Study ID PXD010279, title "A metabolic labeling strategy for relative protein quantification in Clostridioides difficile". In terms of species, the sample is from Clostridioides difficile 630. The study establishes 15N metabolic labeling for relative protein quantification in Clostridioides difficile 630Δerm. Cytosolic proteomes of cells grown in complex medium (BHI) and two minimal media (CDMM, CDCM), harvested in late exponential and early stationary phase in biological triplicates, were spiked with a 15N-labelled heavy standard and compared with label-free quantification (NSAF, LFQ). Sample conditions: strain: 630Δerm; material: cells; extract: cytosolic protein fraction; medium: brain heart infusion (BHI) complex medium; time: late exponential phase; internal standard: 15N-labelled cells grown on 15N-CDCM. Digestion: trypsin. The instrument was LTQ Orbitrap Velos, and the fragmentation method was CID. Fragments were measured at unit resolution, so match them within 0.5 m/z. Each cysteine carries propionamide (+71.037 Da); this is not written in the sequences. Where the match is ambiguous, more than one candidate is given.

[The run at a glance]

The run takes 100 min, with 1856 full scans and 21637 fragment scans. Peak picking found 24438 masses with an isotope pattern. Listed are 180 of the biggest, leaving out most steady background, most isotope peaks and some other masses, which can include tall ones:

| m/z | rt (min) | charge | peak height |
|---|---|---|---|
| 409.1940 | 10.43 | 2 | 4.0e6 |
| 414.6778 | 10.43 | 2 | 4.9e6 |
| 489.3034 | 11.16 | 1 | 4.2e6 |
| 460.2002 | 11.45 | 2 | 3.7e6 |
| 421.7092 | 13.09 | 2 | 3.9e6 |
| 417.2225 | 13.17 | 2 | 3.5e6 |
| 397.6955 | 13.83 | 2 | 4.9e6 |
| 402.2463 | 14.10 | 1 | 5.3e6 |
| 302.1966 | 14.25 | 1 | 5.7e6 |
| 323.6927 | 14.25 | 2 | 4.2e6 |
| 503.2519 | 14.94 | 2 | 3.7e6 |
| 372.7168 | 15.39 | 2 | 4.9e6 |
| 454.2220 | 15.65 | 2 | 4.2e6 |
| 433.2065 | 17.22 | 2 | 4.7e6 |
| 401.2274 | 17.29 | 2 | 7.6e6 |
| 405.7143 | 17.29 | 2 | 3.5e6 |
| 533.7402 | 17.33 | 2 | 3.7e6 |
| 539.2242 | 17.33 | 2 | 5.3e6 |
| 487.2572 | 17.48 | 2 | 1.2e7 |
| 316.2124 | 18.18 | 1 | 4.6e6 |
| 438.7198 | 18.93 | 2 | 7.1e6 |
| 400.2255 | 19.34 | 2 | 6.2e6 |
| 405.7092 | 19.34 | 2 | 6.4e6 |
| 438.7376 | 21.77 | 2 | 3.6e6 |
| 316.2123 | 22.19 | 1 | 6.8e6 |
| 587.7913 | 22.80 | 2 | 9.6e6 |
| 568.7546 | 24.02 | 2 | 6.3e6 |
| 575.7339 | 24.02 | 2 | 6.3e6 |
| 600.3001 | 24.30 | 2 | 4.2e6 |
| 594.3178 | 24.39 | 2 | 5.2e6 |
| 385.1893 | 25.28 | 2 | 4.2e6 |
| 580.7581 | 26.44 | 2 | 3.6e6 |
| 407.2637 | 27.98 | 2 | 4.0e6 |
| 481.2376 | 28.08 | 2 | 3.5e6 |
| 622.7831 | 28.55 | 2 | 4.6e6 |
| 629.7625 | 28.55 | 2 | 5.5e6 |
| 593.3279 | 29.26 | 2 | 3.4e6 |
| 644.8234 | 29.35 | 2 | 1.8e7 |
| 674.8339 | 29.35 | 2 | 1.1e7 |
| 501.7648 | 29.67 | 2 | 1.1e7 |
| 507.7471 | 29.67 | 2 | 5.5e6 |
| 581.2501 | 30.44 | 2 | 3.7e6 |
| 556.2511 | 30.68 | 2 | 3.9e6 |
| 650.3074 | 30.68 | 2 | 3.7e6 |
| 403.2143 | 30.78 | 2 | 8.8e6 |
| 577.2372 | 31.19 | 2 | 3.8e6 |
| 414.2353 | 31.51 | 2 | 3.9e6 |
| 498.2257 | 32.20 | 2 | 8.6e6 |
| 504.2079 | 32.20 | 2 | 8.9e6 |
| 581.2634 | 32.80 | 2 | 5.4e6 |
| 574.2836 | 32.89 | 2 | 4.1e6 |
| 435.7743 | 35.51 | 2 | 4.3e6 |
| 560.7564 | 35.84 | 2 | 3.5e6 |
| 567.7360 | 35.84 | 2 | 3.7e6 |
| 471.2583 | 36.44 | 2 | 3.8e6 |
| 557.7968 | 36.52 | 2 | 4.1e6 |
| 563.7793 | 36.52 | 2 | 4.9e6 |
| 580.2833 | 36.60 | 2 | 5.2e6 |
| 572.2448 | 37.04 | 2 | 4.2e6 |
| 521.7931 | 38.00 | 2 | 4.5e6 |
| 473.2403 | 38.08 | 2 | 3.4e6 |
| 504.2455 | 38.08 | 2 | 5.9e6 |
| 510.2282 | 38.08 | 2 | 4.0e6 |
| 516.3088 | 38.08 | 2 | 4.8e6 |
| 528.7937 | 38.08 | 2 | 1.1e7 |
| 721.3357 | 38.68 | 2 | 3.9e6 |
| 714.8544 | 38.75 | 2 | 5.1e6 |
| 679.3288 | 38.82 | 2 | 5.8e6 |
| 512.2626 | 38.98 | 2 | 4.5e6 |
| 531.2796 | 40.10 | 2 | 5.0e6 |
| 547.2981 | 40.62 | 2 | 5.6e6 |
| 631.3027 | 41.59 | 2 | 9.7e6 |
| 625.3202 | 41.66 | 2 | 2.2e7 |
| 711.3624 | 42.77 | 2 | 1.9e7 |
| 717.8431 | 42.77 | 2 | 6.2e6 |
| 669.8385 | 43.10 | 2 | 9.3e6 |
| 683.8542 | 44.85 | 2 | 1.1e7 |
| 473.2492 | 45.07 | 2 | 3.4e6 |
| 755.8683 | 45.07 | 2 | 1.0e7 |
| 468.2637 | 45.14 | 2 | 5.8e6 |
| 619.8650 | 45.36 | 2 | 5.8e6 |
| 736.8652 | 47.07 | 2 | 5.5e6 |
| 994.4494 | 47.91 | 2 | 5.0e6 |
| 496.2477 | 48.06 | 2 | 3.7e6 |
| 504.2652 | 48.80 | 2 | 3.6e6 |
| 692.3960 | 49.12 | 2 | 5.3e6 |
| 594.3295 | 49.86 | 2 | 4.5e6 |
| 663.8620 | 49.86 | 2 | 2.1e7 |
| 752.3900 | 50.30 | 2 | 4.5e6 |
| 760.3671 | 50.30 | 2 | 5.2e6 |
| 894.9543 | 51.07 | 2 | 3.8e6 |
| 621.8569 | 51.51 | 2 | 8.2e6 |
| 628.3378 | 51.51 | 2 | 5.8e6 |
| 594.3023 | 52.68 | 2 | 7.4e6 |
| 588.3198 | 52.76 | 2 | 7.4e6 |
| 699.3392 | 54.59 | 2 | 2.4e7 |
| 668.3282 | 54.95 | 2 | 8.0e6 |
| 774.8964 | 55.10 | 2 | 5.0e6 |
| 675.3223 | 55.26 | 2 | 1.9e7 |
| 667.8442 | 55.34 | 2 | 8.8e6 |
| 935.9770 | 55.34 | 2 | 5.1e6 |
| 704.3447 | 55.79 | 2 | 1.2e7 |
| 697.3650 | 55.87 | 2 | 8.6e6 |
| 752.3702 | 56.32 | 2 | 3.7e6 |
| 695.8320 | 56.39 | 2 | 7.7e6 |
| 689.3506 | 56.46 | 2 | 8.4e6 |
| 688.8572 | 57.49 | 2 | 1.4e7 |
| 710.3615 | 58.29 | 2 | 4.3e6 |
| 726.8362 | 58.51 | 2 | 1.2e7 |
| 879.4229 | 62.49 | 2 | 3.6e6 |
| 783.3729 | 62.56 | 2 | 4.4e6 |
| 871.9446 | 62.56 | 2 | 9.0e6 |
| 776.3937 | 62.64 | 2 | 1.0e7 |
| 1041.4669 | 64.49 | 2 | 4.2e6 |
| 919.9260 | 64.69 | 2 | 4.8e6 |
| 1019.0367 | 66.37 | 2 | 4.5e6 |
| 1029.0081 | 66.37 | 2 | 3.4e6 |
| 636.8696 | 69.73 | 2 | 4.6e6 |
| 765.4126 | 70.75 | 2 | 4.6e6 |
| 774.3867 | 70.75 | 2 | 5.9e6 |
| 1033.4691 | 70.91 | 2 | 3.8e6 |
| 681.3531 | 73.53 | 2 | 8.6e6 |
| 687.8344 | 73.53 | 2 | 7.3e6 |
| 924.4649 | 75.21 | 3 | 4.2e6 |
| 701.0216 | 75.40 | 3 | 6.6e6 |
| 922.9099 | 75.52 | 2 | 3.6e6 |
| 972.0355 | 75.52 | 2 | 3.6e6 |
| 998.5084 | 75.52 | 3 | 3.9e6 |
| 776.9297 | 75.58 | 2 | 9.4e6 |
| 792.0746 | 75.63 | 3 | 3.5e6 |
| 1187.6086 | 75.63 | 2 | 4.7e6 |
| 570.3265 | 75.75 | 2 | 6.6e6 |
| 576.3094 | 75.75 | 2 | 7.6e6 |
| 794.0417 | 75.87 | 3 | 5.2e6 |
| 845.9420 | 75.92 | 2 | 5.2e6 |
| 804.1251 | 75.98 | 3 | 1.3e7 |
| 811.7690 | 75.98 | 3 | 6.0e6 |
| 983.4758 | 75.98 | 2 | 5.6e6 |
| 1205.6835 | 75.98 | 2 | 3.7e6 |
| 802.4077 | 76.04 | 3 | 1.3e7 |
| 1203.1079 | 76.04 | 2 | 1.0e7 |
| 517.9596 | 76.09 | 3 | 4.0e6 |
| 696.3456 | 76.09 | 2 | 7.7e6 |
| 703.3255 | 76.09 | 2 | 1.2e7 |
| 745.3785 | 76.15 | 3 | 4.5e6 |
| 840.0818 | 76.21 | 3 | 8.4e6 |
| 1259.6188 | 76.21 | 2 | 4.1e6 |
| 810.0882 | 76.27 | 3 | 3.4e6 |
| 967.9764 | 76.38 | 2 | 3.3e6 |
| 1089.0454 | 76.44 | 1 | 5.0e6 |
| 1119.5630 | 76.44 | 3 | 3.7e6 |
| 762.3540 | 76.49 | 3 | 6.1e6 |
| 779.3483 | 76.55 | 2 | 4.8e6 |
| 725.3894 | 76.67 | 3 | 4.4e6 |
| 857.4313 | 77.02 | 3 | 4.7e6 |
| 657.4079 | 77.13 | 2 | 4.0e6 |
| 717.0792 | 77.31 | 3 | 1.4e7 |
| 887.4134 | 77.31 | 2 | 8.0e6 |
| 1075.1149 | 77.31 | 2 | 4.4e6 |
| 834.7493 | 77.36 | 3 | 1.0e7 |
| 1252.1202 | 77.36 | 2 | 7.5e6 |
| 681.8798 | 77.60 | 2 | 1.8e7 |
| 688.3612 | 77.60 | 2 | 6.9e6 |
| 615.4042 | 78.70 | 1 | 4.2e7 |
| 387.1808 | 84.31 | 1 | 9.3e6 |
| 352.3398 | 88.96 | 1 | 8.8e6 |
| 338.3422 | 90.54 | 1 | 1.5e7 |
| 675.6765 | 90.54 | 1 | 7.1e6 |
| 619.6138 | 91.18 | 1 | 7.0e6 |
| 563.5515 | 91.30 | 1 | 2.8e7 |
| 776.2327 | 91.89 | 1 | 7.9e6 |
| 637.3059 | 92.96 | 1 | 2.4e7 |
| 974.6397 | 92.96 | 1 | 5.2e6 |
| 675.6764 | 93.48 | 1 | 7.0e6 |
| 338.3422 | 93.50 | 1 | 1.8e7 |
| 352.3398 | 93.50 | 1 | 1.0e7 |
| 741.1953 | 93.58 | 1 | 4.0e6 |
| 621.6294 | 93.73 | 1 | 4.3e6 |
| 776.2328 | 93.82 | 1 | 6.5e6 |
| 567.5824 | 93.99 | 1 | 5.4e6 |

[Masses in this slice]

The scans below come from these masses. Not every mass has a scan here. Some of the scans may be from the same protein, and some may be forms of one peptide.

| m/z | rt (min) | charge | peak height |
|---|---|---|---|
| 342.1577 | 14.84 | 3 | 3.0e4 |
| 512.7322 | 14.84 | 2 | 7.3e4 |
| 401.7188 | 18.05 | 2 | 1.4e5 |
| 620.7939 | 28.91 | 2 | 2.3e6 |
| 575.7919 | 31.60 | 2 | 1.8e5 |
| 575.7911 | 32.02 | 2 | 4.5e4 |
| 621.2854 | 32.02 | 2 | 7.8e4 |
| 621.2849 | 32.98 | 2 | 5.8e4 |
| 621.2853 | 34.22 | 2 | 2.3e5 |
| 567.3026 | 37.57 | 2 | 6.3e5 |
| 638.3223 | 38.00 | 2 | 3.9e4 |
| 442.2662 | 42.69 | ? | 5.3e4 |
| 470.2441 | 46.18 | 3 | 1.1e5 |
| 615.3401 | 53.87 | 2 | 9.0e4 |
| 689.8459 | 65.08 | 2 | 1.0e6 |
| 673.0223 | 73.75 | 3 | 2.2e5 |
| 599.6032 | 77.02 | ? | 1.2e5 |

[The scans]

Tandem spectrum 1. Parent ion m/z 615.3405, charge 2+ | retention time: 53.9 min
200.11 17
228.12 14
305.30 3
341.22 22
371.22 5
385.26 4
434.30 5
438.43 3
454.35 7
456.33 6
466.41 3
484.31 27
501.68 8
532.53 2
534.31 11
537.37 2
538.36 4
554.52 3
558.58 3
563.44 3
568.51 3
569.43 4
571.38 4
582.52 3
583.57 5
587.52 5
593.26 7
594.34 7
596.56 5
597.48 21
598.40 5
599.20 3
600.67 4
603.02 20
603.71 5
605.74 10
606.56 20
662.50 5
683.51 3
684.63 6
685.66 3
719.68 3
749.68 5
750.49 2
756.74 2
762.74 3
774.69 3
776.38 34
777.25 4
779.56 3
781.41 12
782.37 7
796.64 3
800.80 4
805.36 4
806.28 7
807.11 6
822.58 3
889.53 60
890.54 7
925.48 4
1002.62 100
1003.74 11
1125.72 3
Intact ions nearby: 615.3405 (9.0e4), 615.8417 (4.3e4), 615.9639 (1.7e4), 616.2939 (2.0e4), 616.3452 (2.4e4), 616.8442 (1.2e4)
Peptide call: NIIINDLETGK (0.99)
Assignments:
200.11 17 a(2)
228.12 14 b(2)
305.30 3 y(3)
341.22 22 b(3)
371.22 5 unassigned
385.26 4 unassigned
434.30 5 y(4)
438.43 3 unassigned
454.35 7 b(4)
456.33 6 unassigned
466.41 3 unassigned
484.31 27 unassigned
501.68 8 y(9)^2+
532.53 2 unassigned
534.31 11 unassigned
537.37 2 unassigned
538.36 4 unassigned
554.52 3 unassigned
558.58 3 unassigned
563.44 3 unassigned
568.51 3 b(5)
569.43 4 unassigned
571.38 4 unassigned
582.52 3 unassigned
583.57 5 unassigned
587.52 5 unassigned
593.26 7 unassigned
594.34 7 unassigned
596.56 5 unassigned
597.48 21 unassigned
598.40 5 unassigned
599.20 3 unassigned
600.67 4 unassigned
603.02 20 unassigned
603.71 5 unassigned
605.74 10 unassigned
606.56 20 parent-H2O^2+
662.50 5 y(6)
683.51 3 b(6)
684.63 6 unassigned
685.66 3 unassigned
719.68 3 unassigned
749.68 5 unassigned
750.49 2 unassigned
756.74 2 unassigned
762.74 3 unassigned
774.69 3 unassigned
776.38 34 y(7)
777.25 4 y(7) isotope
779.56 3 unassigned
781.41 12 unassigned
782.37 7 unassigned
796.64 3 unassigned
800.80 4 unassigned
805.36 4 unassigned
806.28 7 unassigned
807.11 6 unassigned
822.58 3 unassigned
889.53 60 y(8)
890.54 7 y(8) isotope
925.48 4 b(8)
1002.62 100 y(9)
1003.74 11 y(9) isotope
1125.72 3 unassigned

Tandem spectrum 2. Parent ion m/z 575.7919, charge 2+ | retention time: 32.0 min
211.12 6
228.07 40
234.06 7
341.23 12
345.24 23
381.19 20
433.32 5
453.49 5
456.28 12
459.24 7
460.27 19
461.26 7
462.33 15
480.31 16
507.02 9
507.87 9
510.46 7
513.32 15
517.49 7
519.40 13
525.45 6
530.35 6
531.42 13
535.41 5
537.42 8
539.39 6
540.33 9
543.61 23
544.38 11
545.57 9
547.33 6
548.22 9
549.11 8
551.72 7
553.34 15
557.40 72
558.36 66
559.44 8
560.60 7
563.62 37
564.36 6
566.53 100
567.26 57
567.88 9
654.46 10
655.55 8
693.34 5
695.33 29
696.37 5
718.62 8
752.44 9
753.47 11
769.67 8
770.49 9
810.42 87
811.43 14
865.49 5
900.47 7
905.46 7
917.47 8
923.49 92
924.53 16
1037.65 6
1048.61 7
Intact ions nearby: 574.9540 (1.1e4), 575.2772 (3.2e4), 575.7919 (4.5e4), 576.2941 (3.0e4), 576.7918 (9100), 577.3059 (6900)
Peptide call: LNIN(+0.98)NTVM(+15.99)SK (0.95)
Assignments:
211.12 6 b(2)-NH3
228.07 40 b(2)
234.06 7 y(2)
341.23 12 b(3)
345.24 23 unassigned
381.19 20 y(3)
433.32 5 unassigned
453.49 5 unassigned
456.28 12 b(4)
459.24 7 unassigned
460.27 19 unassigned
461.26 7 unassigned
462.33 15 y(8)^2+ or y(4)-H2O
480.31 16 y(4)
507.02 9 unassigned
507.87 9 unassigned
510.46 7 unassigned
513.32 15 unassigned
517.49 7 unassigned
519.40 13 y(9)^2+
525.45 6 unassigned
530.35 6 unassigned
531.42 13 unassigned
535.41 5 unassigned
537.42 8 unassigned
539.39 6 unassigned
540.33 9 unassigned
543.61 23 unassigned
544.38 11 unassigned
545.57 9 unassigned
547.33 6 unassigned
548.22 9 unassigned
549.11 8 unassigned
551.72 7 unassigned
553.34 15 b(5)-NH3
557.40 72 unassigned
558.36 66 unassigned
559.44 8 unassigned
560.60 7 unassigned
563.62 37 unassigned
564.36 6 y(5)-NH3
566.53 100 parent-H2O^2+
567.26 57 unassigned
567.88 9 unassigned
654.46 10 unassigned
655.55 8 unassigned
693.34 5 unassigned
695.33 29 y(6)
696.37 5 y(6) isotope
718.62 8 unassigned
752.44 9 b(7)-H2O
753.47 11 b(7)-NH3
769.67 8 unassigned
770.49 9 b(7)
810.42 87 y(7)
811.43 14 y(7) isotope
865.49 5 unassigned
900.47 7 b(8)-NH3
905.46 7 y(8)-H2O
917.47 8 b(8)
923.49 92 y(8)
924.53 16 y(8) isotope
1037.65 6 y(9)
1048.61 7 unassigned

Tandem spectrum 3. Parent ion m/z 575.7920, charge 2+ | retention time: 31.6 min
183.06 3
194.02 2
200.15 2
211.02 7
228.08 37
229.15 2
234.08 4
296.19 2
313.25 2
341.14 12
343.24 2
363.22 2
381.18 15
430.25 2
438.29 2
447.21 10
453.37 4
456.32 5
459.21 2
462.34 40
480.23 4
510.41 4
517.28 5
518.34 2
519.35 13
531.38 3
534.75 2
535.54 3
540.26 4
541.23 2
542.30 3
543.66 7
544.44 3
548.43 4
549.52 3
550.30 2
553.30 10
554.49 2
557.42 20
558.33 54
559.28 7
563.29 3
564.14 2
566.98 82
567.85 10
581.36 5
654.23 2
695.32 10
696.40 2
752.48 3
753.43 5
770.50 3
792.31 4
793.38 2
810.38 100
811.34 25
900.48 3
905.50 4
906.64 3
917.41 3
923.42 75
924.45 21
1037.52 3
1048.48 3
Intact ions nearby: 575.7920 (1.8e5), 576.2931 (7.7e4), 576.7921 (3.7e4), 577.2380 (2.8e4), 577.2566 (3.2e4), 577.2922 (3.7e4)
The same precursor as scan 2 and at about the same time. Recurring here: scan 2's y(2), y(3), y(4), y(6), y(7), y(8), y(9) and y(9)^2+.
Peptide call: LNIN(+0.98)NTVM(+15.99)SK (0.95)
Assignments:
183.06 3 unassigned
194.02 2 unassigned
200.15 2 a(2)
211.02 7 b(2)-NH3
228.08 37 b(2)
229.15 2 unassigned
234.08 4 y(2)
296.19 2 unassigned
313.25 2 a(3)
341.14 12 b(3)
343.24 2 unassigned
363.22 2 y(3)-H2O
381.18 15 y(3)
430.25 2 unassigned
438.29 2 b(4)-H2O
447.21 10 unassigned
453.37 4 unassigned
456.32 5 b(4)
459.21 2 unassigned
462.34 40 y(8)^2+
480.23 4 y(4)
510.41 4 unassigned
517.28 5 unassigned
518.34 2 unassigned
519.35 13 y(9)^2+
531.38 3 unassigned
534.75 2 unassigned
535.54 3 unassigned
540.26 4 unassigned
541.23 2 unassigned
542.30 3 a(5)
543.66 7 unassigned
544.44 3 unassigned
548.43 4 unassigned
549.52 3 unassigned
550.30 2 unassigned
553.30 10 b(5)-NH3
554.49 2 b(5)-NH3 isotope
557.42 20 unassigned
558.33 54 unassigned
559.28 7 unassigned
563.29 3 y(5)-H2O
564.14 2 unassigned
566.98 82 parent-H2O^2+
567.85 10 unassigned
581.36 5 y(5)
654.23 2 b(6)-NH3
695.32 10 y(6)
696.40 2 y(6) isotope
752.48 3 b(7)-H2O
753.43 5 b(7)-NH3
770.50 3 b(7)
792.31 4 y(7)-H2O
793.38 2 unassigned
810.38 100 y(7)
811.34 25 y(7) isotope
900.48 3 b(8)-NH3
905.50 4 y(8)-H2O
906.64 3 y(8)-H2O isotope
917.41 3 b(8)
923.42 75 y(8)
924.45 21 y(8) isotope
1037.52 3 y(9)
1048.48 3 unassigned

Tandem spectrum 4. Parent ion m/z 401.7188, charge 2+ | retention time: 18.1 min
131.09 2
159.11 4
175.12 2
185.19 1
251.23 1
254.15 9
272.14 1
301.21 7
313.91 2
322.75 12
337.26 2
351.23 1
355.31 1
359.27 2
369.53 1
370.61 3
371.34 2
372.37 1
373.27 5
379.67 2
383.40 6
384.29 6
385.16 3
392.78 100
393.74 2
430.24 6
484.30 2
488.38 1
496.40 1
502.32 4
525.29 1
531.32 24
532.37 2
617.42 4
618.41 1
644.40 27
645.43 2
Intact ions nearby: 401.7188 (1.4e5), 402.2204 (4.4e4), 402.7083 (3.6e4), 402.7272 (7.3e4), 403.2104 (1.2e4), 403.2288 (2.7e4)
Peptide call: GTLTEPGK (0.98)
Assignments:
131.09 2 unassigned
159.11 4 b(2)
175.12 2 unassigned
185.19 1 unassigned
251.23 1 unassigned
254.15 9 b(3)-H2O
272.14 1 unassigned
301.21 7 y(3)
313.91 2 unassigned
322.75 12 y(6)^2+
337.26 2 unassigned
351.23 1 unassigned
355.31 1 unassigned
359.27 2 unassigned
369.53 1 unassigned
370.61 3 unassigned
371.34 2 unassigned
372.37 1 unassigned
373.27 5 b(4)
379.67 2 unassigned
383.40 6 unassigned
384.29 6 unassigned
385.16 3 unassigned
392.78 100 parent-H2O^2+
393.74 2 unassigned
430.24 6 y(4)
484.30 2 b(5)-H2O
488.38 1 unassigned
496.40 1 unassigned
502.32 4 b(5)
525.29 1 unassigned
531.32 24 y(5)
532.37 2 y(5) isotope
617.42 4 unassigned
618.41 1 unassigned
644.40 27 y(6)
645.43 2 y(6) isotope

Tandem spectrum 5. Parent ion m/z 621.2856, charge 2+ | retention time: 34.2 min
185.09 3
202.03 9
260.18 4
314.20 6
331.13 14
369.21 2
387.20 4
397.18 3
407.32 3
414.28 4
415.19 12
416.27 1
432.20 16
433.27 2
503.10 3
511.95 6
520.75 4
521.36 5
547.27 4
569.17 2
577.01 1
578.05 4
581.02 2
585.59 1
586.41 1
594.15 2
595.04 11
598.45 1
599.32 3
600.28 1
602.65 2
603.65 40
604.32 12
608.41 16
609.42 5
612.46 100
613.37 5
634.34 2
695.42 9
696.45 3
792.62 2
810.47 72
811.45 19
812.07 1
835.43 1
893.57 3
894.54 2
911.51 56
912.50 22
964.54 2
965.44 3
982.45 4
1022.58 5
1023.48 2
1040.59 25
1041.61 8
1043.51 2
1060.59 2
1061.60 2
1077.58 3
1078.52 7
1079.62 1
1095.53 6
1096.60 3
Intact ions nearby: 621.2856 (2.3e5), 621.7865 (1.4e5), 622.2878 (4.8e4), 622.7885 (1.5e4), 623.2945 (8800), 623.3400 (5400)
Peptide call: SNETN(+0.98)SSNFIK (0.99)
Assignments:
185.09 3 b(2)-NH3
202.03 9 b(2)
260.18 4 y(2)
314.20 6 b(3)-NH3
331.13 14 b(3)
369.21 2 unassigned
387.20 4 unassigned
397.18 3 unassigned
407.32 3 y(3)
414.28 4 b(4)-H2O
415.19 12 b(4)-NH3
416.27 1 b(4)-NH3 isotope
432.20 16 b(4)
433.27 2 b(4) isotope
503.10 3 unassigned
511.95 6 unassigned
520.75 4 y(9)^2+
521.36 5 y(4)
547.27 4 b(5)
569.17 2 unassigned
577.01 1 unassigned
578.05 4 y(10)^2+
581.02 2 unassigned
585.59 1 unassigned
586.41 1 unassigned
594.15 2 unassigned
595.04 11 unassigned
598.45 1 unassigned
599.32 3 unassigned
600.28 1 unassigned
602.65 2 unassigned
603.65 40 unassigned
604.32 12 unassigned
608.41 16 y(5)
609.42 5 y(5) isotope
612.46 100 parent-H2O^2+
613.37 5 unassigned
634.34 2 unassigned
695.42 9 y(6)
696.45 3 y(6) isotope
792.62 2 unassigned
810.47 72 y(7)
811.45 19 y(7) isotope
812.07 1 unassigned
835.43 1 unassigned
893.57 3 y(8)-H2O
894.54 2 unassigned
911.51 56 y(8)
912.50 22 y(8) isotope
964.54 2 unassigned
965.44 3 b(9)-NH3
982.45 4 b(9)
1022.58 5 y(9)-H2O
1023.48 2 unassigned
1040.59 25 y(9)
1041.61 8 y(9) isotope
1043.51 2 unassigned
1060.59 2 unassigned
1061.60 2 unassigned
1077.58 3 b(10)-H2O
1078.52 7 b(10)-NH3
1079.62 1 b(10)-NH3 isotope
1095.53 6 b(10)
1096.60 3 b(10) isotope

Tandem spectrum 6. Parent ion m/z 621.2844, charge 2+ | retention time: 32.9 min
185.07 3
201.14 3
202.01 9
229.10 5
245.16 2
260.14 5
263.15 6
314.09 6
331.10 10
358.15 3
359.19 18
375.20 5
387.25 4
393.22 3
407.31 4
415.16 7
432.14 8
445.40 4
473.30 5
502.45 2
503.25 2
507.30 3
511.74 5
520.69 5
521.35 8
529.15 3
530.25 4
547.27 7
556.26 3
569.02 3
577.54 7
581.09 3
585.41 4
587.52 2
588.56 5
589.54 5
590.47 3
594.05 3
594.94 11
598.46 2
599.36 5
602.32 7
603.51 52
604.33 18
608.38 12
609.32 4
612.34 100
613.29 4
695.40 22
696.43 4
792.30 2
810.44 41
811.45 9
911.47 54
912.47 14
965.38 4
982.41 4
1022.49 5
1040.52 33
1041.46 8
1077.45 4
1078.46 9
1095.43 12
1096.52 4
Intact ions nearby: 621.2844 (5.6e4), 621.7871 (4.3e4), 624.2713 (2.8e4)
The same precursor as scan 5. Recurring here: scan 5's y(2), y(3), y(4), y(5), y(6), y(7), y(8) and y(9).
Peptide call: SNETN(+0.98)SSNFIK (0.99)
Assignments:
185.07 3 b(2)-NH3
201.14 3 unassigned
202.01 9 b(2)
229.10 5 unassigned
245.16 2 unassigned
260.14 5 y(2)
263.15 6 unassigned
314.09 6 b(3)-NH3
331.10 10 b(3)
358.15 3 unassigned
359.19 18 unassigned
375.20 5 unassigned
387.25 4 unassigned
393.22 3 unassigned
407.31 4 y(3)
415.16 7 b(4)-NH3
432.14 8 b(4)
445.40 4 unassigned
473.30 5 unassigned
502.45 2 unassigned
503.25 2 y(4)-H2O
507.30 3 unassigned
511.74 5 unassigned
520.69 5 unassigned
521.35 8 y(4)
529.15 3 b(5)-H2O
530.25 4 b(5)-NH3
547.27 7 b(5)
556.26 3 unassigned
569.02 3 unassigned
577.54 7 unassigned
581.09 3 unassigned
585.41 4 unassigned
587.52 2 unassigned
588.56 5 unassigned
589.54 5 unassigned
590.47 3 unassigned
594.05 3 unassigned
594.94 11 unassigned
598.46 2 unassigned
599.36 5 unassigned
602.32 7 unassigned
603.51 52 unassigned
604.33 18 unassigned
608.38 12 y(5)
609.32 4 y(5) isotope
612.34 100 parent-H2O^2+
613.29 4 unassigned
695.40 22 y(6)
696.43 4 y(6) isotope
792.30 2 unassigned
810.44 41 y(7)
811.45 9 y(7) isotope
911.47 54 y(8)
912.47 14 y(8) isotope
965.38 4 b(9)-NH3
982.41 4 b(9)
1022.49 5 y(9)-H2O
1040.52 33 y(9)
1041.46 8 y(9) isotope
1077.45 4 b(10)-H2O
1078.46 9 b(10)-NH3
1095.43 12 b(10)
1096.52 4 b(10) isotope

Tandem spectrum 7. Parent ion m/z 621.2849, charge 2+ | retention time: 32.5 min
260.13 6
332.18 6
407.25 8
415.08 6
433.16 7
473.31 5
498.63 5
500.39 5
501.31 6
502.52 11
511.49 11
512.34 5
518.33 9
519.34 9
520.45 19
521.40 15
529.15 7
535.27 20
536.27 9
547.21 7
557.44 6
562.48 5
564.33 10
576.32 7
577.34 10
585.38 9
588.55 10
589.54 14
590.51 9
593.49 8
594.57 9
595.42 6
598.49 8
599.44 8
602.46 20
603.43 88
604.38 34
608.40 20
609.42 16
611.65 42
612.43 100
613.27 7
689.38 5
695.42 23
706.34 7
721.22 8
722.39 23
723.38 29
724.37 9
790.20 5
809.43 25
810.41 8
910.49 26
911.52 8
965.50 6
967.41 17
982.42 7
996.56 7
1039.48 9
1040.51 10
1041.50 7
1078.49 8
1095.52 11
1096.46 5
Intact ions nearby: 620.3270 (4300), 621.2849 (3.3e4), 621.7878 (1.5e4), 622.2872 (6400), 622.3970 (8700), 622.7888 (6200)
Same precursor as scan 6 and at about the same time. A modification may sit on another residue here, which would move the fragments between the two sites. Recurring here: that scan's b(5), b(9), b(10), y(2), y(3), y(4), y(5) and y(6).
Peptide call: SN(+0.98)ETNSSNFIK (0.95)
Assignments:
260.13 6 y(2)
332.18 6 b(3)
407.25 8 y(3)
415.08 6 unassigned
433.16 7 b(4)
473.31 5 unassigned
498.63 5 unassigned
500.39 5 unassigned
501.31 6 unassigned
502.52 11 unassigned
511.49 11 y(9)-H2O^2+
512.34 5 unassigned
518.33 9 unassigned
519.34 9 unassigned
520.45 19 y(9)^2+
521.40 15 y(4)
529.15 7 b(5)-H2O
535.27 20 unassigned
536.27 9 unassigned
547.21 7 b(5)
557.44 6 unassigned
562.48 5 unassigned
564.33 10 unassigned
576.32 7 unassigned
577.34 10 unassigned
585.38 9 unassigned
588.55 10 unassigned
589.54 14 unassigned
590.51 9 unassigned
593.49 8 unassigned
594.57 9 unassigned
595.42 6 unassigned
598.49 8 unassigned
599.44 8 unassigned
602.46 20 unassigned
603.43 88 unassigned
604.38 34 unassigned
608.40 20 y(5)
609.42 16 unassigned
611.65 42 unassigned
612.43 100 parent-H2O^2+
613.27 7 unassigned
689.38 5 unassigned
695.42 23 y(6)
706.34 7 unassigned
721.22 8 b(7)
722.39 23 unassigned
723.38 29 unassigned
724.37 9 unassigned
790.20 5 unassigned
809.43 25 y(7)
810.41 8 y(7) isotope
910.49 26 y(8)
911.52 8 y(8) isotope
965.50 6 b(9)-NH3
967.41 17 unassigned
982.42 7 b(9)
996.56 7 unassigned
1039.48 9 y(9)
1040.51 10 unassigned
1041.50 7 unassigned
1078.49 8 b(10)-NH3
1095.52 11 b(10)
1096.46 5 b(10) isotope

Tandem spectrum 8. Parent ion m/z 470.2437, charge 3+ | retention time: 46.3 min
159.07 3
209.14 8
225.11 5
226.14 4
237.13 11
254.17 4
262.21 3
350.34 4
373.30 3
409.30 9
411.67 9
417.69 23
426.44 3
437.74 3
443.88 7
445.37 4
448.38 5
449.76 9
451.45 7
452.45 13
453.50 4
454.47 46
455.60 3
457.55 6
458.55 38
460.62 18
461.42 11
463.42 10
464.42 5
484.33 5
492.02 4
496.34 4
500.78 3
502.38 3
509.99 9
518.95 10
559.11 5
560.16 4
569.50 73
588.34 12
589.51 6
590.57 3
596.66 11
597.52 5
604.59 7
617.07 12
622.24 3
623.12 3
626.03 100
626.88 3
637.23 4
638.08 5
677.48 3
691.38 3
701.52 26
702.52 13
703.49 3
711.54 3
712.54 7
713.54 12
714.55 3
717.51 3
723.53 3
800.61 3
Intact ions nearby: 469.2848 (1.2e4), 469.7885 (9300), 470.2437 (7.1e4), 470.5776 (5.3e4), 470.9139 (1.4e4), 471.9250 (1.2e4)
Against scan 4, the neutral mass is about 606.29 Da heavier. The peaks in common include that scan's b(2), b(4) and b(5). Shifted by that mass, divided by the ion's charge: that scan's y(6)^2+ to 626.03 (y(11)^2+ here).
Peptide call: GTLTEPGKESPHR (0.99)
Assignments:
159.07 3 b(2)
209.14 8 unassigned
225.11 5 unassigned
226.14 4 unassigned
237.13 11 unassigned
254.17 4 b(3)-H2O
262.21 3 unassigned
350.34 4 unassigned
373.30 3 b(4)
409.30 9 y(3)
411.67 9 unassigned
417.69 23 y(11)^3+
426.44 3 unassigned
437.74 3 unassigned
443.88 7 unassigned
445.37 4 unassigned
448.38 5 unassigned
449.76 9 unassigned
451.45 7 unassigned
452.45 13 unassigned
453.50 4 unassigned
454.47 46 y(8)^2+
455.60 3 unassigned
457.55 6 unassigned
458.55 38 unassigned
460.62 18 unassigned
461.42 11 unassigned
463.42 10 unassigned
464.42 5 unassigned
484.33 5 unassigned
492.02 4 unassigned
496.34 4 y(4)
500.78 3 b(10)^2+
502.38 3 b(5)
509.99 9 y(9)-H2O^2+
518.95 10 y(9)^2+
559.11 5 unassigned
560.16 4 unassigned
569.50 73 y(10)^2+
588.34 12 unassigned
589.51 6 unassigned
590.57 3 unassigned
596.66 11 unassigned
597.52 5 unassigned
604.59 7 unassigned
617.07 12 unassigned
622.24 3 unassigned
623.12 3 unassigned
626.03 100 y(11)^2+
626.88 3 unassigned
637.23 4 unassigned
638.08 5 unassigned
677.48 3 unassigned
691.38 3 unassigned
701.52 26 unassigned
702.52 13 unassigned
703.49 3 unassigned
711.54 3 unassigned
712.54 7 unassigned
713.54 12 unassigned
714.55 3 unassigned
717.51 3 unassigned
723.53 3 unassigned
800.61 3 unassigned

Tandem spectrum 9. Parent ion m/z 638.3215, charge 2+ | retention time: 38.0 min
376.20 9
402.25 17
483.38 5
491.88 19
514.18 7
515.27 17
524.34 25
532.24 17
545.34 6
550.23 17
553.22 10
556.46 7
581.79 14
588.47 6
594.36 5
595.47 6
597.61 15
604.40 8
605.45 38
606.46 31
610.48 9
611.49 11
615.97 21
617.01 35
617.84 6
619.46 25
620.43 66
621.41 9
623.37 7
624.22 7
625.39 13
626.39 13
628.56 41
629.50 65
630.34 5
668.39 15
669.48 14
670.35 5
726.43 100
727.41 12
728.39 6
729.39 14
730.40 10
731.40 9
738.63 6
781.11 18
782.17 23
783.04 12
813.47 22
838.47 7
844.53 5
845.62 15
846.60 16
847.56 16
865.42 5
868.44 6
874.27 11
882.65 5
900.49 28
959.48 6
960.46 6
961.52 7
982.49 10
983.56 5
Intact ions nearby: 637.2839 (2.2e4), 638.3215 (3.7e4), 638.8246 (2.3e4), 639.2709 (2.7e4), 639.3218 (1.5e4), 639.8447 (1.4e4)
Peptide call: IDM(+15.99)SSPNINLR (0.99)
Assignments:
376.20 9 b(3)
402.25 17 y(3)
483.38 5 unassigned
491.88 19 unassigned
514.18 7 unassigned
515.27 17 y(4)
524.34 25 y(9)^2+
532.24 17 b(5)-H2O
545.34 6 unassigned
550.23 17 b(5)
553.22 10 unassigned
556.46 7 unassigned
581.79 14 y(10)^2+
588.47 6 unassigned
594.36 5 unassigned
595.47 6 unassigned
597.61 15 unassigned
604.40 8 unassigned
605.45 38 unassigned
606.46 31 unassigned
610.48 9 unassigned
611.49 11 unassigned
615.97 21 unassigned
617.01 35 unassigned
617.84 6 unassigned
619.46 25 unassigned
620.43 66 unassigned
621.41 9 unassigned
623.37 7 unassigned
624.22 7 unassigned
625.39 13 unassigned
626.39 13 unassigned
628.56 41 unassigned
629.50 65 unassigned
630.34 5 unassigned
668.39 15 unassigned
669.48 14 unassigned
670.35 5 unassigned
726.43 100 y(6)
727.41 12 y(6) isotope
728.39 6 unassigned
729.39 14 unassigned
730.40 10 unassigned
731.40 9 unassigned
738.63 6 unassigned
781.11 18 unassigned
782.17 23 unassigned
783.04 12 unassigned
813.47 22 y(7)
838.47 7 unassigned
844.53 5 unassigned
845.62 15 unassigned
846.60 16 unassigned
847.56 16 unassigned
865.42 5 unassigned
868.44 6 unassigned
874.27 11 b(8)
882.65 5 unassigned
900.49 28 y(8)
959.48 6 unassigned
960.46 6 unassigned
961.52 7 unassigned
982.49 10 unassigned
983.56 5 unassigned

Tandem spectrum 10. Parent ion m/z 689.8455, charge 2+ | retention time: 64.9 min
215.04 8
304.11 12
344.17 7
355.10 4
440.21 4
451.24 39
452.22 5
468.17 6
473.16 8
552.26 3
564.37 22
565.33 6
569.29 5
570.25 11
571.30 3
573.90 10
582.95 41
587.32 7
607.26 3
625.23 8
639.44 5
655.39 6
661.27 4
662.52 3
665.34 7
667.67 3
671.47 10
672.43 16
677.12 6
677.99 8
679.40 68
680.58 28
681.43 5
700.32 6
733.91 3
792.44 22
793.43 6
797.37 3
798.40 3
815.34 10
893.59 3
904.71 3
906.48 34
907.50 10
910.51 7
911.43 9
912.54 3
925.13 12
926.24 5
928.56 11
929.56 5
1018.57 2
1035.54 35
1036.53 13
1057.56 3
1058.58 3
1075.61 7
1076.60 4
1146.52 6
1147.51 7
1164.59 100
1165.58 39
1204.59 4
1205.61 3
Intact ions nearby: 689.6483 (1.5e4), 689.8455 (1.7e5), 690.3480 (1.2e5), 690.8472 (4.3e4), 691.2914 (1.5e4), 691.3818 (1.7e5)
Peptide call: TIEENLDLFER (0.99)
Assignments:
215.04 8 b(2)
304.11 12 y(2)
344.17 7 b(3)
355.10 4 unassigned
440.21 4 unassigned
451.24 39 y(3)
452.22 5 y(3) isotope
468.17 6 unassigned
473.16 8 b(4)
552.26 3 unassigned
564.37 22 y(4)
565.33 6 y(4) isotope
569.29 5 b(5)-H2O
570.25 11 b(5)-NH3
571.30 3 b(5)-NH3 isotope
573.90 10 y(9)-H2O^2+
582.95 41 y(9)^2+
587.32 7 b(5)
607.26 3 unassigned
625.23 8 unassigned
639.44 5 y(10)^2+
655.39 6 unassigned
661.27 4 y(5)-H2O
662.52 3 unassigned
665.34 7 unassigned
667.67 3 unassigned
671.47 10 unassigned
672.43 16 a(6)
677.12 6 unassigned
677.99 8 unassigned
679.40 68 y(5)
680.58 28 y(5) isotope
681.43 5 unassigned
700.32 6 b(6)
733.91 3 unassigned
792.44 22 y(6)
793.43 6 y(6) isotope
797.37 3 b(7)-H2O
798.40 3 unassigned
815.34 10 b(7)
893.59 3 unassigned
904.71 3 unassigned
906.48 34 y(7)
907.50 10 y(7) isotope
910.51 7 b(8)-H2O
911.43 9 b(8)-NH3
912.54 3 b(8)-NH3 isotope
925.13 12 unassigned
926.24 5 unassigned
928.56 11 b(8)
929.56 5 b(8) isotope
1018.57 2 y(8)-NH3
1035.54 35 y(8)
1036.53 13 y(8) isotope
1057.56 3 b(9)-H2O
1058.58 3 b(9)-NH3
1075.61 7 b(9)
1076.60 4 b(9) isotope
1146.52 6 y(9)-H2O
1147.51 7 y(9)-NH3
1164.59 100 y(9)
1165.58 39 y(9) isotope
1204.59 4 b(10)
1205.61 3 b(10) isotope

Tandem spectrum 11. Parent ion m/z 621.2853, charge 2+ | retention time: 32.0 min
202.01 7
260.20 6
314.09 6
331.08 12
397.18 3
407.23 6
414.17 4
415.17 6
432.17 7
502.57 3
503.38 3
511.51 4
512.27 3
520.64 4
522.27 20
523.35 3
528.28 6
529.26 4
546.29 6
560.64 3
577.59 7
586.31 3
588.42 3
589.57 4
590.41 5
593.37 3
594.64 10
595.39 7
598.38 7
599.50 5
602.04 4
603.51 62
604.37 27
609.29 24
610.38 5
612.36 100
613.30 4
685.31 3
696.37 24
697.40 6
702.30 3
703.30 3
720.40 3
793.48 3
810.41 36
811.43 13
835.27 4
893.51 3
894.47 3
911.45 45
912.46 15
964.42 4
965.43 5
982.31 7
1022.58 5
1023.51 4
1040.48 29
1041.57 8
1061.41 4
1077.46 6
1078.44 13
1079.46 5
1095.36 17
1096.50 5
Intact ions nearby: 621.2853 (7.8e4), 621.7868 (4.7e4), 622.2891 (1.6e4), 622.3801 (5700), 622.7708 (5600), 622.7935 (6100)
Same precursor as scan 5, but 2 min earlier. A modification may sit on another residue here, which would move the fragments between the two sites. Recurring here: that scan's b(4), b(9), b(10), y(2), y(3), y(7), y(8) and y(9).
Peptide call: SNETNSSN(+0.98)FIK (0.99)
Assignments:
202.01 7 b(2)
260.20 6 y(2)
314.09 6 b(3)-NH3
331.08 12 b(3)
397.18 3 unassigned
407.23 6 y(3)
414.17 4 b(4)-H2O
415.17 6 b(4)-NH3
432.17 7 b(4)
502.57 3 unassigned
503.38 3 unassigned
511.51 4 unassigned
512.27 3 unassigned
520.64 4 unassigned
522.27 20 y(4)
523.35 3 y(4) isotope
528.28 6 b(5)-H2O
529.26 4 unassigned
546.29 6 b(5)
560.64 3 unassigned
577.59 7 unassigned
586.31 3 unassigned
588.42 3 unassigned
589.57 4 unassigned
590.41 5 unassigned
593.37 3 unassigned
594.64 10 unassigned
595.39 7 unassigned
598.38 7 unassigned
599.50 5 unassigned
602.04 4 unassigned
603.51 62 unassigned
604.37 27 unassigned
609.29 24 y(5)
610.38 5 y(5) isotope
612.36 100 parent-H2O^2+
613.30 4 unassigned
685.31 3 unassigned
696.37 24 y(6)
697.40 6 y(6) isotope
702.30 3 b(7)-H2O
703.30 3 b(7)-NH3
720.40 3 b(7)
793.48 3 unassigned
810.41 36 y(7)
811.43 13 y(7) isotope
835.27 4 b(8)
893.51 3 y(8)-H2O
894.47 3 unassigned
911.45 45 y(8)
912.46 15 y(8) isotope
964.42 4 b(9)-H2O
965.43 5 unassigned
982.31 7 b(9)
1022.58 5 unassigned
1023.51 4 unassigned
1040.48 29 y(9)
1041.57 8 y(9) isotope
1061.41 4 unassigned
1077.46 6 b(10)-H2O
1078.44 13 b(10)-NH3
1079.46 5 b(10)-NH3 isotope
1095.36 17 b(10)
1096.50 5 b(10) isotope

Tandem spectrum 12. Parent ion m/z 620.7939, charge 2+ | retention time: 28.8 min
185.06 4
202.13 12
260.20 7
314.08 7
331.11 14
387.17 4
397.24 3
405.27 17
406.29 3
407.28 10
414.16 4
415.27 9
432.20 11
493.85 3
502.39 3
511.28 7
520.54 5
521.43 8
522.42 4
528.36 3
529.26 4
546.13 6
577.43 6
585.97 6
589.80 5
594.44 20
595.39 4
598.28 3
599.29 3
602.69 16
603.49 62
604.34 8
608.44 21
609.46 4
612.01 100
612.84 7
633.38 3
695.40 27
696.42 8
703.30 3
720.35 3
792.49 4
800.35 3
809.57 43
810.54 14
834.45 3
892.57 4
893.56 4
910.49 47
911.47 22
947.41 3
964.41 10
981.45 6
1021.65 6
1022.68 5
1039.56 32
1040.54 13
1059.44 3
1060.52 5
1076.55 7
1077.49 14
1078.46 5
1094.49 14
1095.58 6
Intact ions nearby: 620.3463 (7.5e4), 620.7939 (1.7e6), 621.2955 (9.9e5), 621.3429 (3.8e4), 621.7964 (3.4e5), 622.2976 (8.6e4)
Relative to scan 6, this peptide measures about 0.98 Da lighter. Shared peaks include that scan's b(2), b(3), b(4), y(2), y(3), y(4), y(5) and y(6).
Peptide call: SNETNSSNFIK (0.99)
Assignments:
185.06 4 b(2)-NH3
202.13 12 b(2)
260.20 7 y(2)
314.08 7 b(3)-NH3
331.11 14 b(3)
387.17 4 unassigned
397.24 3 unassigned
405.27 17 y(7)^2+
406.29 3 unassigned
407.28 10 y(3)
414.16 4 b(4)-H2O
415.27 9 b(4)-NH3
432.20 11 b(4)
493.85 3 unassigned
502.39 3 unassigned
511.28 7 unassigned
520.54 5 unassigned
521.43 8 y(4)
522.42 4 unassigned
528.36 3 b(5)-H2O
529.26 4 b(5)-NH3
546.13 6 b(5)
577.43 6 y(10)^2+
585.97 6 unassigned
589.80 5 unassigned
594.44 20 unassigned
595.39 4 unassigned
598.28 3 unassigned
599.29 3 unassigned
602.69 16 unassigned
603.49 62 unassigned
604.34 8 unassigned
608.44 21 y(5)
609.46 4 y(5) isotope
612.01 100 parent-H2O^2+
612.84 7 unassigned
633.38 3 b(6)
695.40 27 y(6)
696.42 8 y(6) isotope
703.30 3 b(7)-NH3
720.35 3 b(7)
792.49 4 y(7)-NH3
800.35 3 unassigned
809.57 43 y(7)
810.54 14 y(7) isotope
834.45 3 b(8)
892.57 4 y(8)-H2O
893.56 4 y(8)-NH3
910.49 47 y(8)
911.47 22 y(8) isotope
947.41 3 unassigned
964.41 10 b(9)-NH3
981.45 6 b(9)
1021.65 6 unassigned
1022.68 5 unassigned
1039.56 32 y(9)
1040.54 13 y(9) isotope
1059.44 3 unassigned
1060.52 5 unassigned
1076.55 7 b(10)-H2O
1077.49 14 b(10)-NH3
1078.46 5 b(10)-NH3 isotope
1094.49 14 b(10)
1095.58 6 b(10) isotope

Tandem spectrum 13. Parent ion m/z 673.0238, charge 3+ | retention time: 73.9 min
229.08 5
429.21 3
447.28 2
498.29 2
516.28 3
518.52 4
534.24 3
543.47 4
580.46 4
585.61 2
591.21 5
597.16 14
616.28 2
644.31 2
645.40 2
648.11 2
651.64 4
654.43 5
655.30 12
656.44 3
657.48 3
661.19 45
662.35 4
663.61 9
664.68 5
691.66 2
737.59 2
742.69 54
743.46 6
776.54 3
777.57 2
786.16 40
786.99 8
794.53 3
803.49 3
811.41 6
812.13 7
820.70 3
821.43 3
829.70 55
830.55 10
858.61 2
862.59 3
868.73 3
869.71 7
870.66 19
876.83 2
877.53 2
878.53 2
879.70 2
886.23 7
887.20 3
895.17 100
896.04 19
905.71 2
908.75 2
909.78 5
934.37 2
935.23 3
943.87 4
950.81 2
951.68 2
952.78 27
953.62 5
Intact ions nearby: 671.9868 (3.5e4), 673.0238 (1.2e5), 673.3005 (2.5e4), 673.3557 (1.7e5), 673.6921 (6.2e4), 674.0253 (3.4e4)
Peptide call: IDMSSPNINLRDPIIYR (0.99)
Assignments:
229.08 5 b(2)
429.21 3 b(4)-H2O
447.28 2 b(4)
498.29 2 unassigned
516.28 3 unassigned
518.52 4 unassigned
534.24 3 b(5)
543.47 4 unassigned
580.46 4 y(9)^2+
585.61 2 unassigned
591.21 5 unassigned
597.16 14 y(15)^3+
616.28 2 unassigned
644.31 2 unassigned
645.40 2 unassigned
648.11 2 unassigned
651.64 4 unassigned
654.43 5 unassigned
655.30 12 unassigned
656.44 3 unassigned
657.48 3 unassigned
661.19 45 y(5)
662.35 4 y(5) isotope
663.61 9 unassigned
664.68 5 unassigned
691.66 2 unassigned
737.59 2 unassigned
742.69 54 y(12)^2+
743.46 6 unassigned
776.54 3 y(6)
777.57 2 unassigned
786.16 40 y(13)^2+
786.99 8 unassigned
794.53 3 unassigned
803.49 3 unassigned
811.41 6 unassigned
812.13 7 unassigned
820.70 3 unassigned
821.43 3 unassigned
829.70 55 y(14)^2+
830.55 10 unassigned
858.61 2 unassigned
862.59 3 unassigned
868.73 3 unassigned
869.71 7 unassigned
870.66 19 unassigned
876.83 2 unassigned
877.53 2 unassigned
878.53 2 unassigned
879.70 2 unassigned
886.23 7 unassigned
887.20 3 unassigned
895.17 100 y(15)^2+
896.04 19 unassigned
905.71 2 unassigned
908.75 2 unassigned
909.78 5 unassigned
934.37 2 unassigned
935.23 3 unassigned
943.87 4 unassigned
950.81 2 unassigned
951.68 2 unassigned
952.78 27 y(16)^2+
953.62 5 unassigned

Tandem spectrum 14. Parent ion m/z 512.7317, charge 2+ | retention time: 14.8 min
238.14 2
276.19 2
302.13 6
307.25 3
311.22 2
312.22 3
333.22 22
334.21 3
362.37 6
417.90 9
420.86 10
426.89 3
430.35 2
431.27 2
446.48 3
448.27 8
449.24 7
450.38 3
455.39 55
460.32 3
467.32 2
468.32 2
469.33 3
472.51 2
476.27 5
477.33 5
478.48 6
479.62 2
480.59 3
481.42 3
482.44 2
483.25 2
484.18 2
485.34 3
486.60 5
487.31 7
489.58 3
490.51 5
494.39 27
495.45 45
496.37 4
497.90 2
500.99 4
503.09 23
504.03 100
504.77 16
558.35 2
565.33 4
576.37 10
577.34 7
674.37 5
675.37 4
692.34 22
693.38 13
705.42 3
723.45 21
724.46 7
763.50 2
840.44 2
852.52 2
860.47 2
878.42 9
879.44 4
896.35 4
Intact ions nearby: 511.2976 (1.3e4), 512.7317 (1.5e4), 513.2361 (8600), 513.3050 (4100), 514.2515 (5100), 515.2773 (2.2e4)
Peptide call: N(+0.98)GEFKDGEK (0.99)
Assignments:
238.14 2 unassigned
276.19 2 y(2)
302.13 6 b(3)
307.25 3 unassigned
311.22 2 unassigned
312.22 3 unassigned
333.22 22 y(3)
334.21 3 unassigned
362.37 6 unassigned
417.90 9 y(7)-H2O^2+
420.86 10 unassigned
426.89 3 unassigned
430.35 2 y(4)-H2O
431.27 2 unassigned
446.48 3 unassigned
448.27 8 y(4)
449.24 7 b(4)
450.38 3 b(4) isotope
455.39 55 y(8)^2+
460.32 3 unassigned
467.32 2 unassigned
468.32 2 unassigned
469.33 3 unassigned
472.51 2 unassigned
476.27 5 unassigned
477.33 5 unassigned
478.48 6 unassigned
479.62 2 unassigned
480.59 3 unassigned
481.42 3 unassigned
482.44 2 unassigned
483.25 2 unassigned
484.18 2 unassigned
485.34 3 unassigned
486.60 5 unassigned
487.31 7 unassigned
489.58 3 unassigned
490.51 5 unassigned
494.39 27 unassigned
495.45 45 unassigned
496.37 4 unassigned
497.90 2 unassigned
500.99 4 unassigned
503.09 23 unassigned
504.03 100 parent-H2O^2+
504.77 16 unassigned
558.35 2 y(5)-H2O
565.33 4 unassigned
576.37 10 y(5)
577.34 7 b(5)
674.37 5 b(6)-H2O
675.37 4 unassigned
692.34 22 b(6)
693.38 13 b(6) isotope
705.42 3 y(6)-H2O
723.45 21 y(6)
724.46 7 y(6) isotope
763.50 2 unassigned
840.44 2 unassigned
852.52 2 unassigned
860.47 2 b(8)-H2O
878.42 9 b(8)
879.44 4 b(8) isotope
896.35 4 unassigned

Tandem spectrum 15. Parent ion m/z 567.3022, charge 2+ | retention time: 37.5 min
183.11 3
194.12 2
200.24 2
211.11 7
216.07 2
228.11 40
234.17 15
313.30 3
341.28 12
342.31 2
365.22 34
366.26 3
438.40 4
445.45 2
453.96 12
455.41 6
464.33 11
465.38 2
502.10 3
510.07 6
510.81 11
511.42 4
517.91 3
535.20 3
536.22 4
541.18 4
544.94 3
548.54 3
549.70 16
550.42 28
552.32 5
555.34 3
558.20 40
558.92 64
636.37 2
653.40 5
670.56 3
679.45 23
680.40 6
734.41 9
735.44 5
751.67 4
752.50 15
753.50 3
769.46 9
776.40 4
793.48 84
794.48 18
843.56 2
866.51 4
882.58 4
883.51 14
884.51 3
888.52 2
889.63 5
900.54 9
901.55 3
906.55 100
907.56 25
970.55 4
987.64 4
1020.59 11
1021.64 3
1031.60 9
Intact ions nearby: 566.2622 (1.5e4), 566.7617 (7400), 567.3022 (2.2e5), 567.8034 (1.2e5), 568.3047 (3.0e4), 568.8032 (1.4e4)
Compared with scan 2, this peptide measures about 16.98 Da lighter. Shared peaks include that scan's b(2), b(3) and y(2). Moved by the same mass, divided by the ion's charge: scan 2's b(8) to 900.54, y(7) to 793.48, y(8) to 906.55, y(9) to 1020.59, y(9)^2+ to 510.81.
Peptide call: LNINNTVMSK (0.99)
Assignments:
183.11 3 unassigned
194.12 2 unassigned
200.24 2 a(2)
211.11 7 b(2)-NH3
216.07 2 unassigned
228.11 40 b(2)
234.17 15 y(2)
313.30 3 a(3)
341.28 12 b(3)
342.31 2 unassigned
365.22 34 y(3)
366.26 3 y(3) isotope
438.40 4 b(4)-NH3
445.45 2 unassigned
453.96 12 y(8)^2+
455.41 6 b(4)
464.33 11 y(4)
465.38 2 y(4) isotope
502.10 3 unassigned
510.07 6 unassigned
510.81 11 y(9)^2+
511.42 4 unassigned
517.91 3 unassigned
535.20 3 unassigned
536.22 4 unassigned
541.18 4 unassigned
544.94 3 unassigned
548.54 3 unassigned
549.70 16 unassigned
550.42 28 unassigned
552.32 5 b(5)-NH3
555.34 3 unassigned
558.20 40 parent-H2O^2+
558.92 64 unassigned
636.37 2 unassigned
653.40 5 b(6)-NH3
670.56 3 b(6)
679.45 23 y(6)
680.40 6 y(6) isotope
734.41 9 unassigned
735.44 5 unassigned
751.67 4 unassigned
752.50 15 b(7)-NH3
753.50 3 b(7)-NH3 isotope
769.46 9 b(7)
776.40 4 y(7)-NH3
793.48 84 y(7)
794.48 18 y(7) isotope
843.56 2 unassigned
866.51 4 unassigned
882.58 4 b(8)-H2O
883.51 14 b(8)-NH3
884.51 3 b(8)-NH3 isotope
888.52 2 y(8)-H2O
889.63 5 unassigned
900.54 9 b(8)
901.55 3 b(8) isotope
906.55 100 y(8)
907.56 25 y(8) isotope
970.55 4 b(9)-NH3
987.64 4 b(9)
1020.59 11 y(9)
1021.64 3 y(9) isotope
1031.60 9 unassigned

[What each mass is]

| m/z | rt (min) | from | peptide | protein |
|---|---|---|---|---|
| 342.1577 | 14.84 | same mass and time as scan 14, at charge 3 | N(+0.98)GEFKDGEK | glnS |
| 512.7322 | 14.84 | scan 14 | N(+0.98)GEFKDGEK | glnS |
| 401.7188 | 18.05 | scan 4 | GTLTEPGK | glnS |
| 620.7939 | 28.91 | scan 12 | SNETNSSNFIK | glnS |
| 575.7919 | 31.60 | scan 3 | LNIN(+0.98)NTVM(+15.99)SK | glnS |
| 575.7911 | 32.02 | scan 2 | LNIN(+0.98)NTVM(+15.99)SK | glnS |
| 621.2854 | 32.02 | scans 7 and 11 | SNETNSSN(+0.98)FIK | glnS |
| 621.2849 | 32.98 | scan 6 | SNETN(+0.98)SSNFIK | glnS |
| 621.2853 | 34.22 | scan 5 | SNETN(+0.98)SSNFIK | glnS |
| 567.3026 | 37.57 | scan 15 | LNINNTVMSK | glnS |
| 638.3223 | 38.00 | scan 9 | IDM(+15.99)SSPNINLR | glnS |
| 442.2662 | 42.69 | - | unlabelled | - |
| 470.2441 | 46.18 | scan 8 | GTLTEPGKESPHR | glnS |
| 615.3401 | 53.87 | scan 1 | NIIINDLETGK | glnS |
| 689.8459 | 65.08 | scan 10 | TIEENLDLFER | glnS |
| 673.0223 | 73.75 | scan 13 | IDMSSPNINLRDPIIYR | glnS |
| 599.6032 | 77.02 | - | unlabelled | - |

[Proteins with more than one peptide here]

- Scans 1, 2, 3, 4, 5, 6, 7, 8, 9, 10, 11, 12, 13, 14 and 15: 9 peptides of Glutamine--tRNA ligase (glnS, Q188C8). These scans cover residues 2-23, 133-145, 148-158, 161-169, 175-191 and 260-269 of its 554 residues.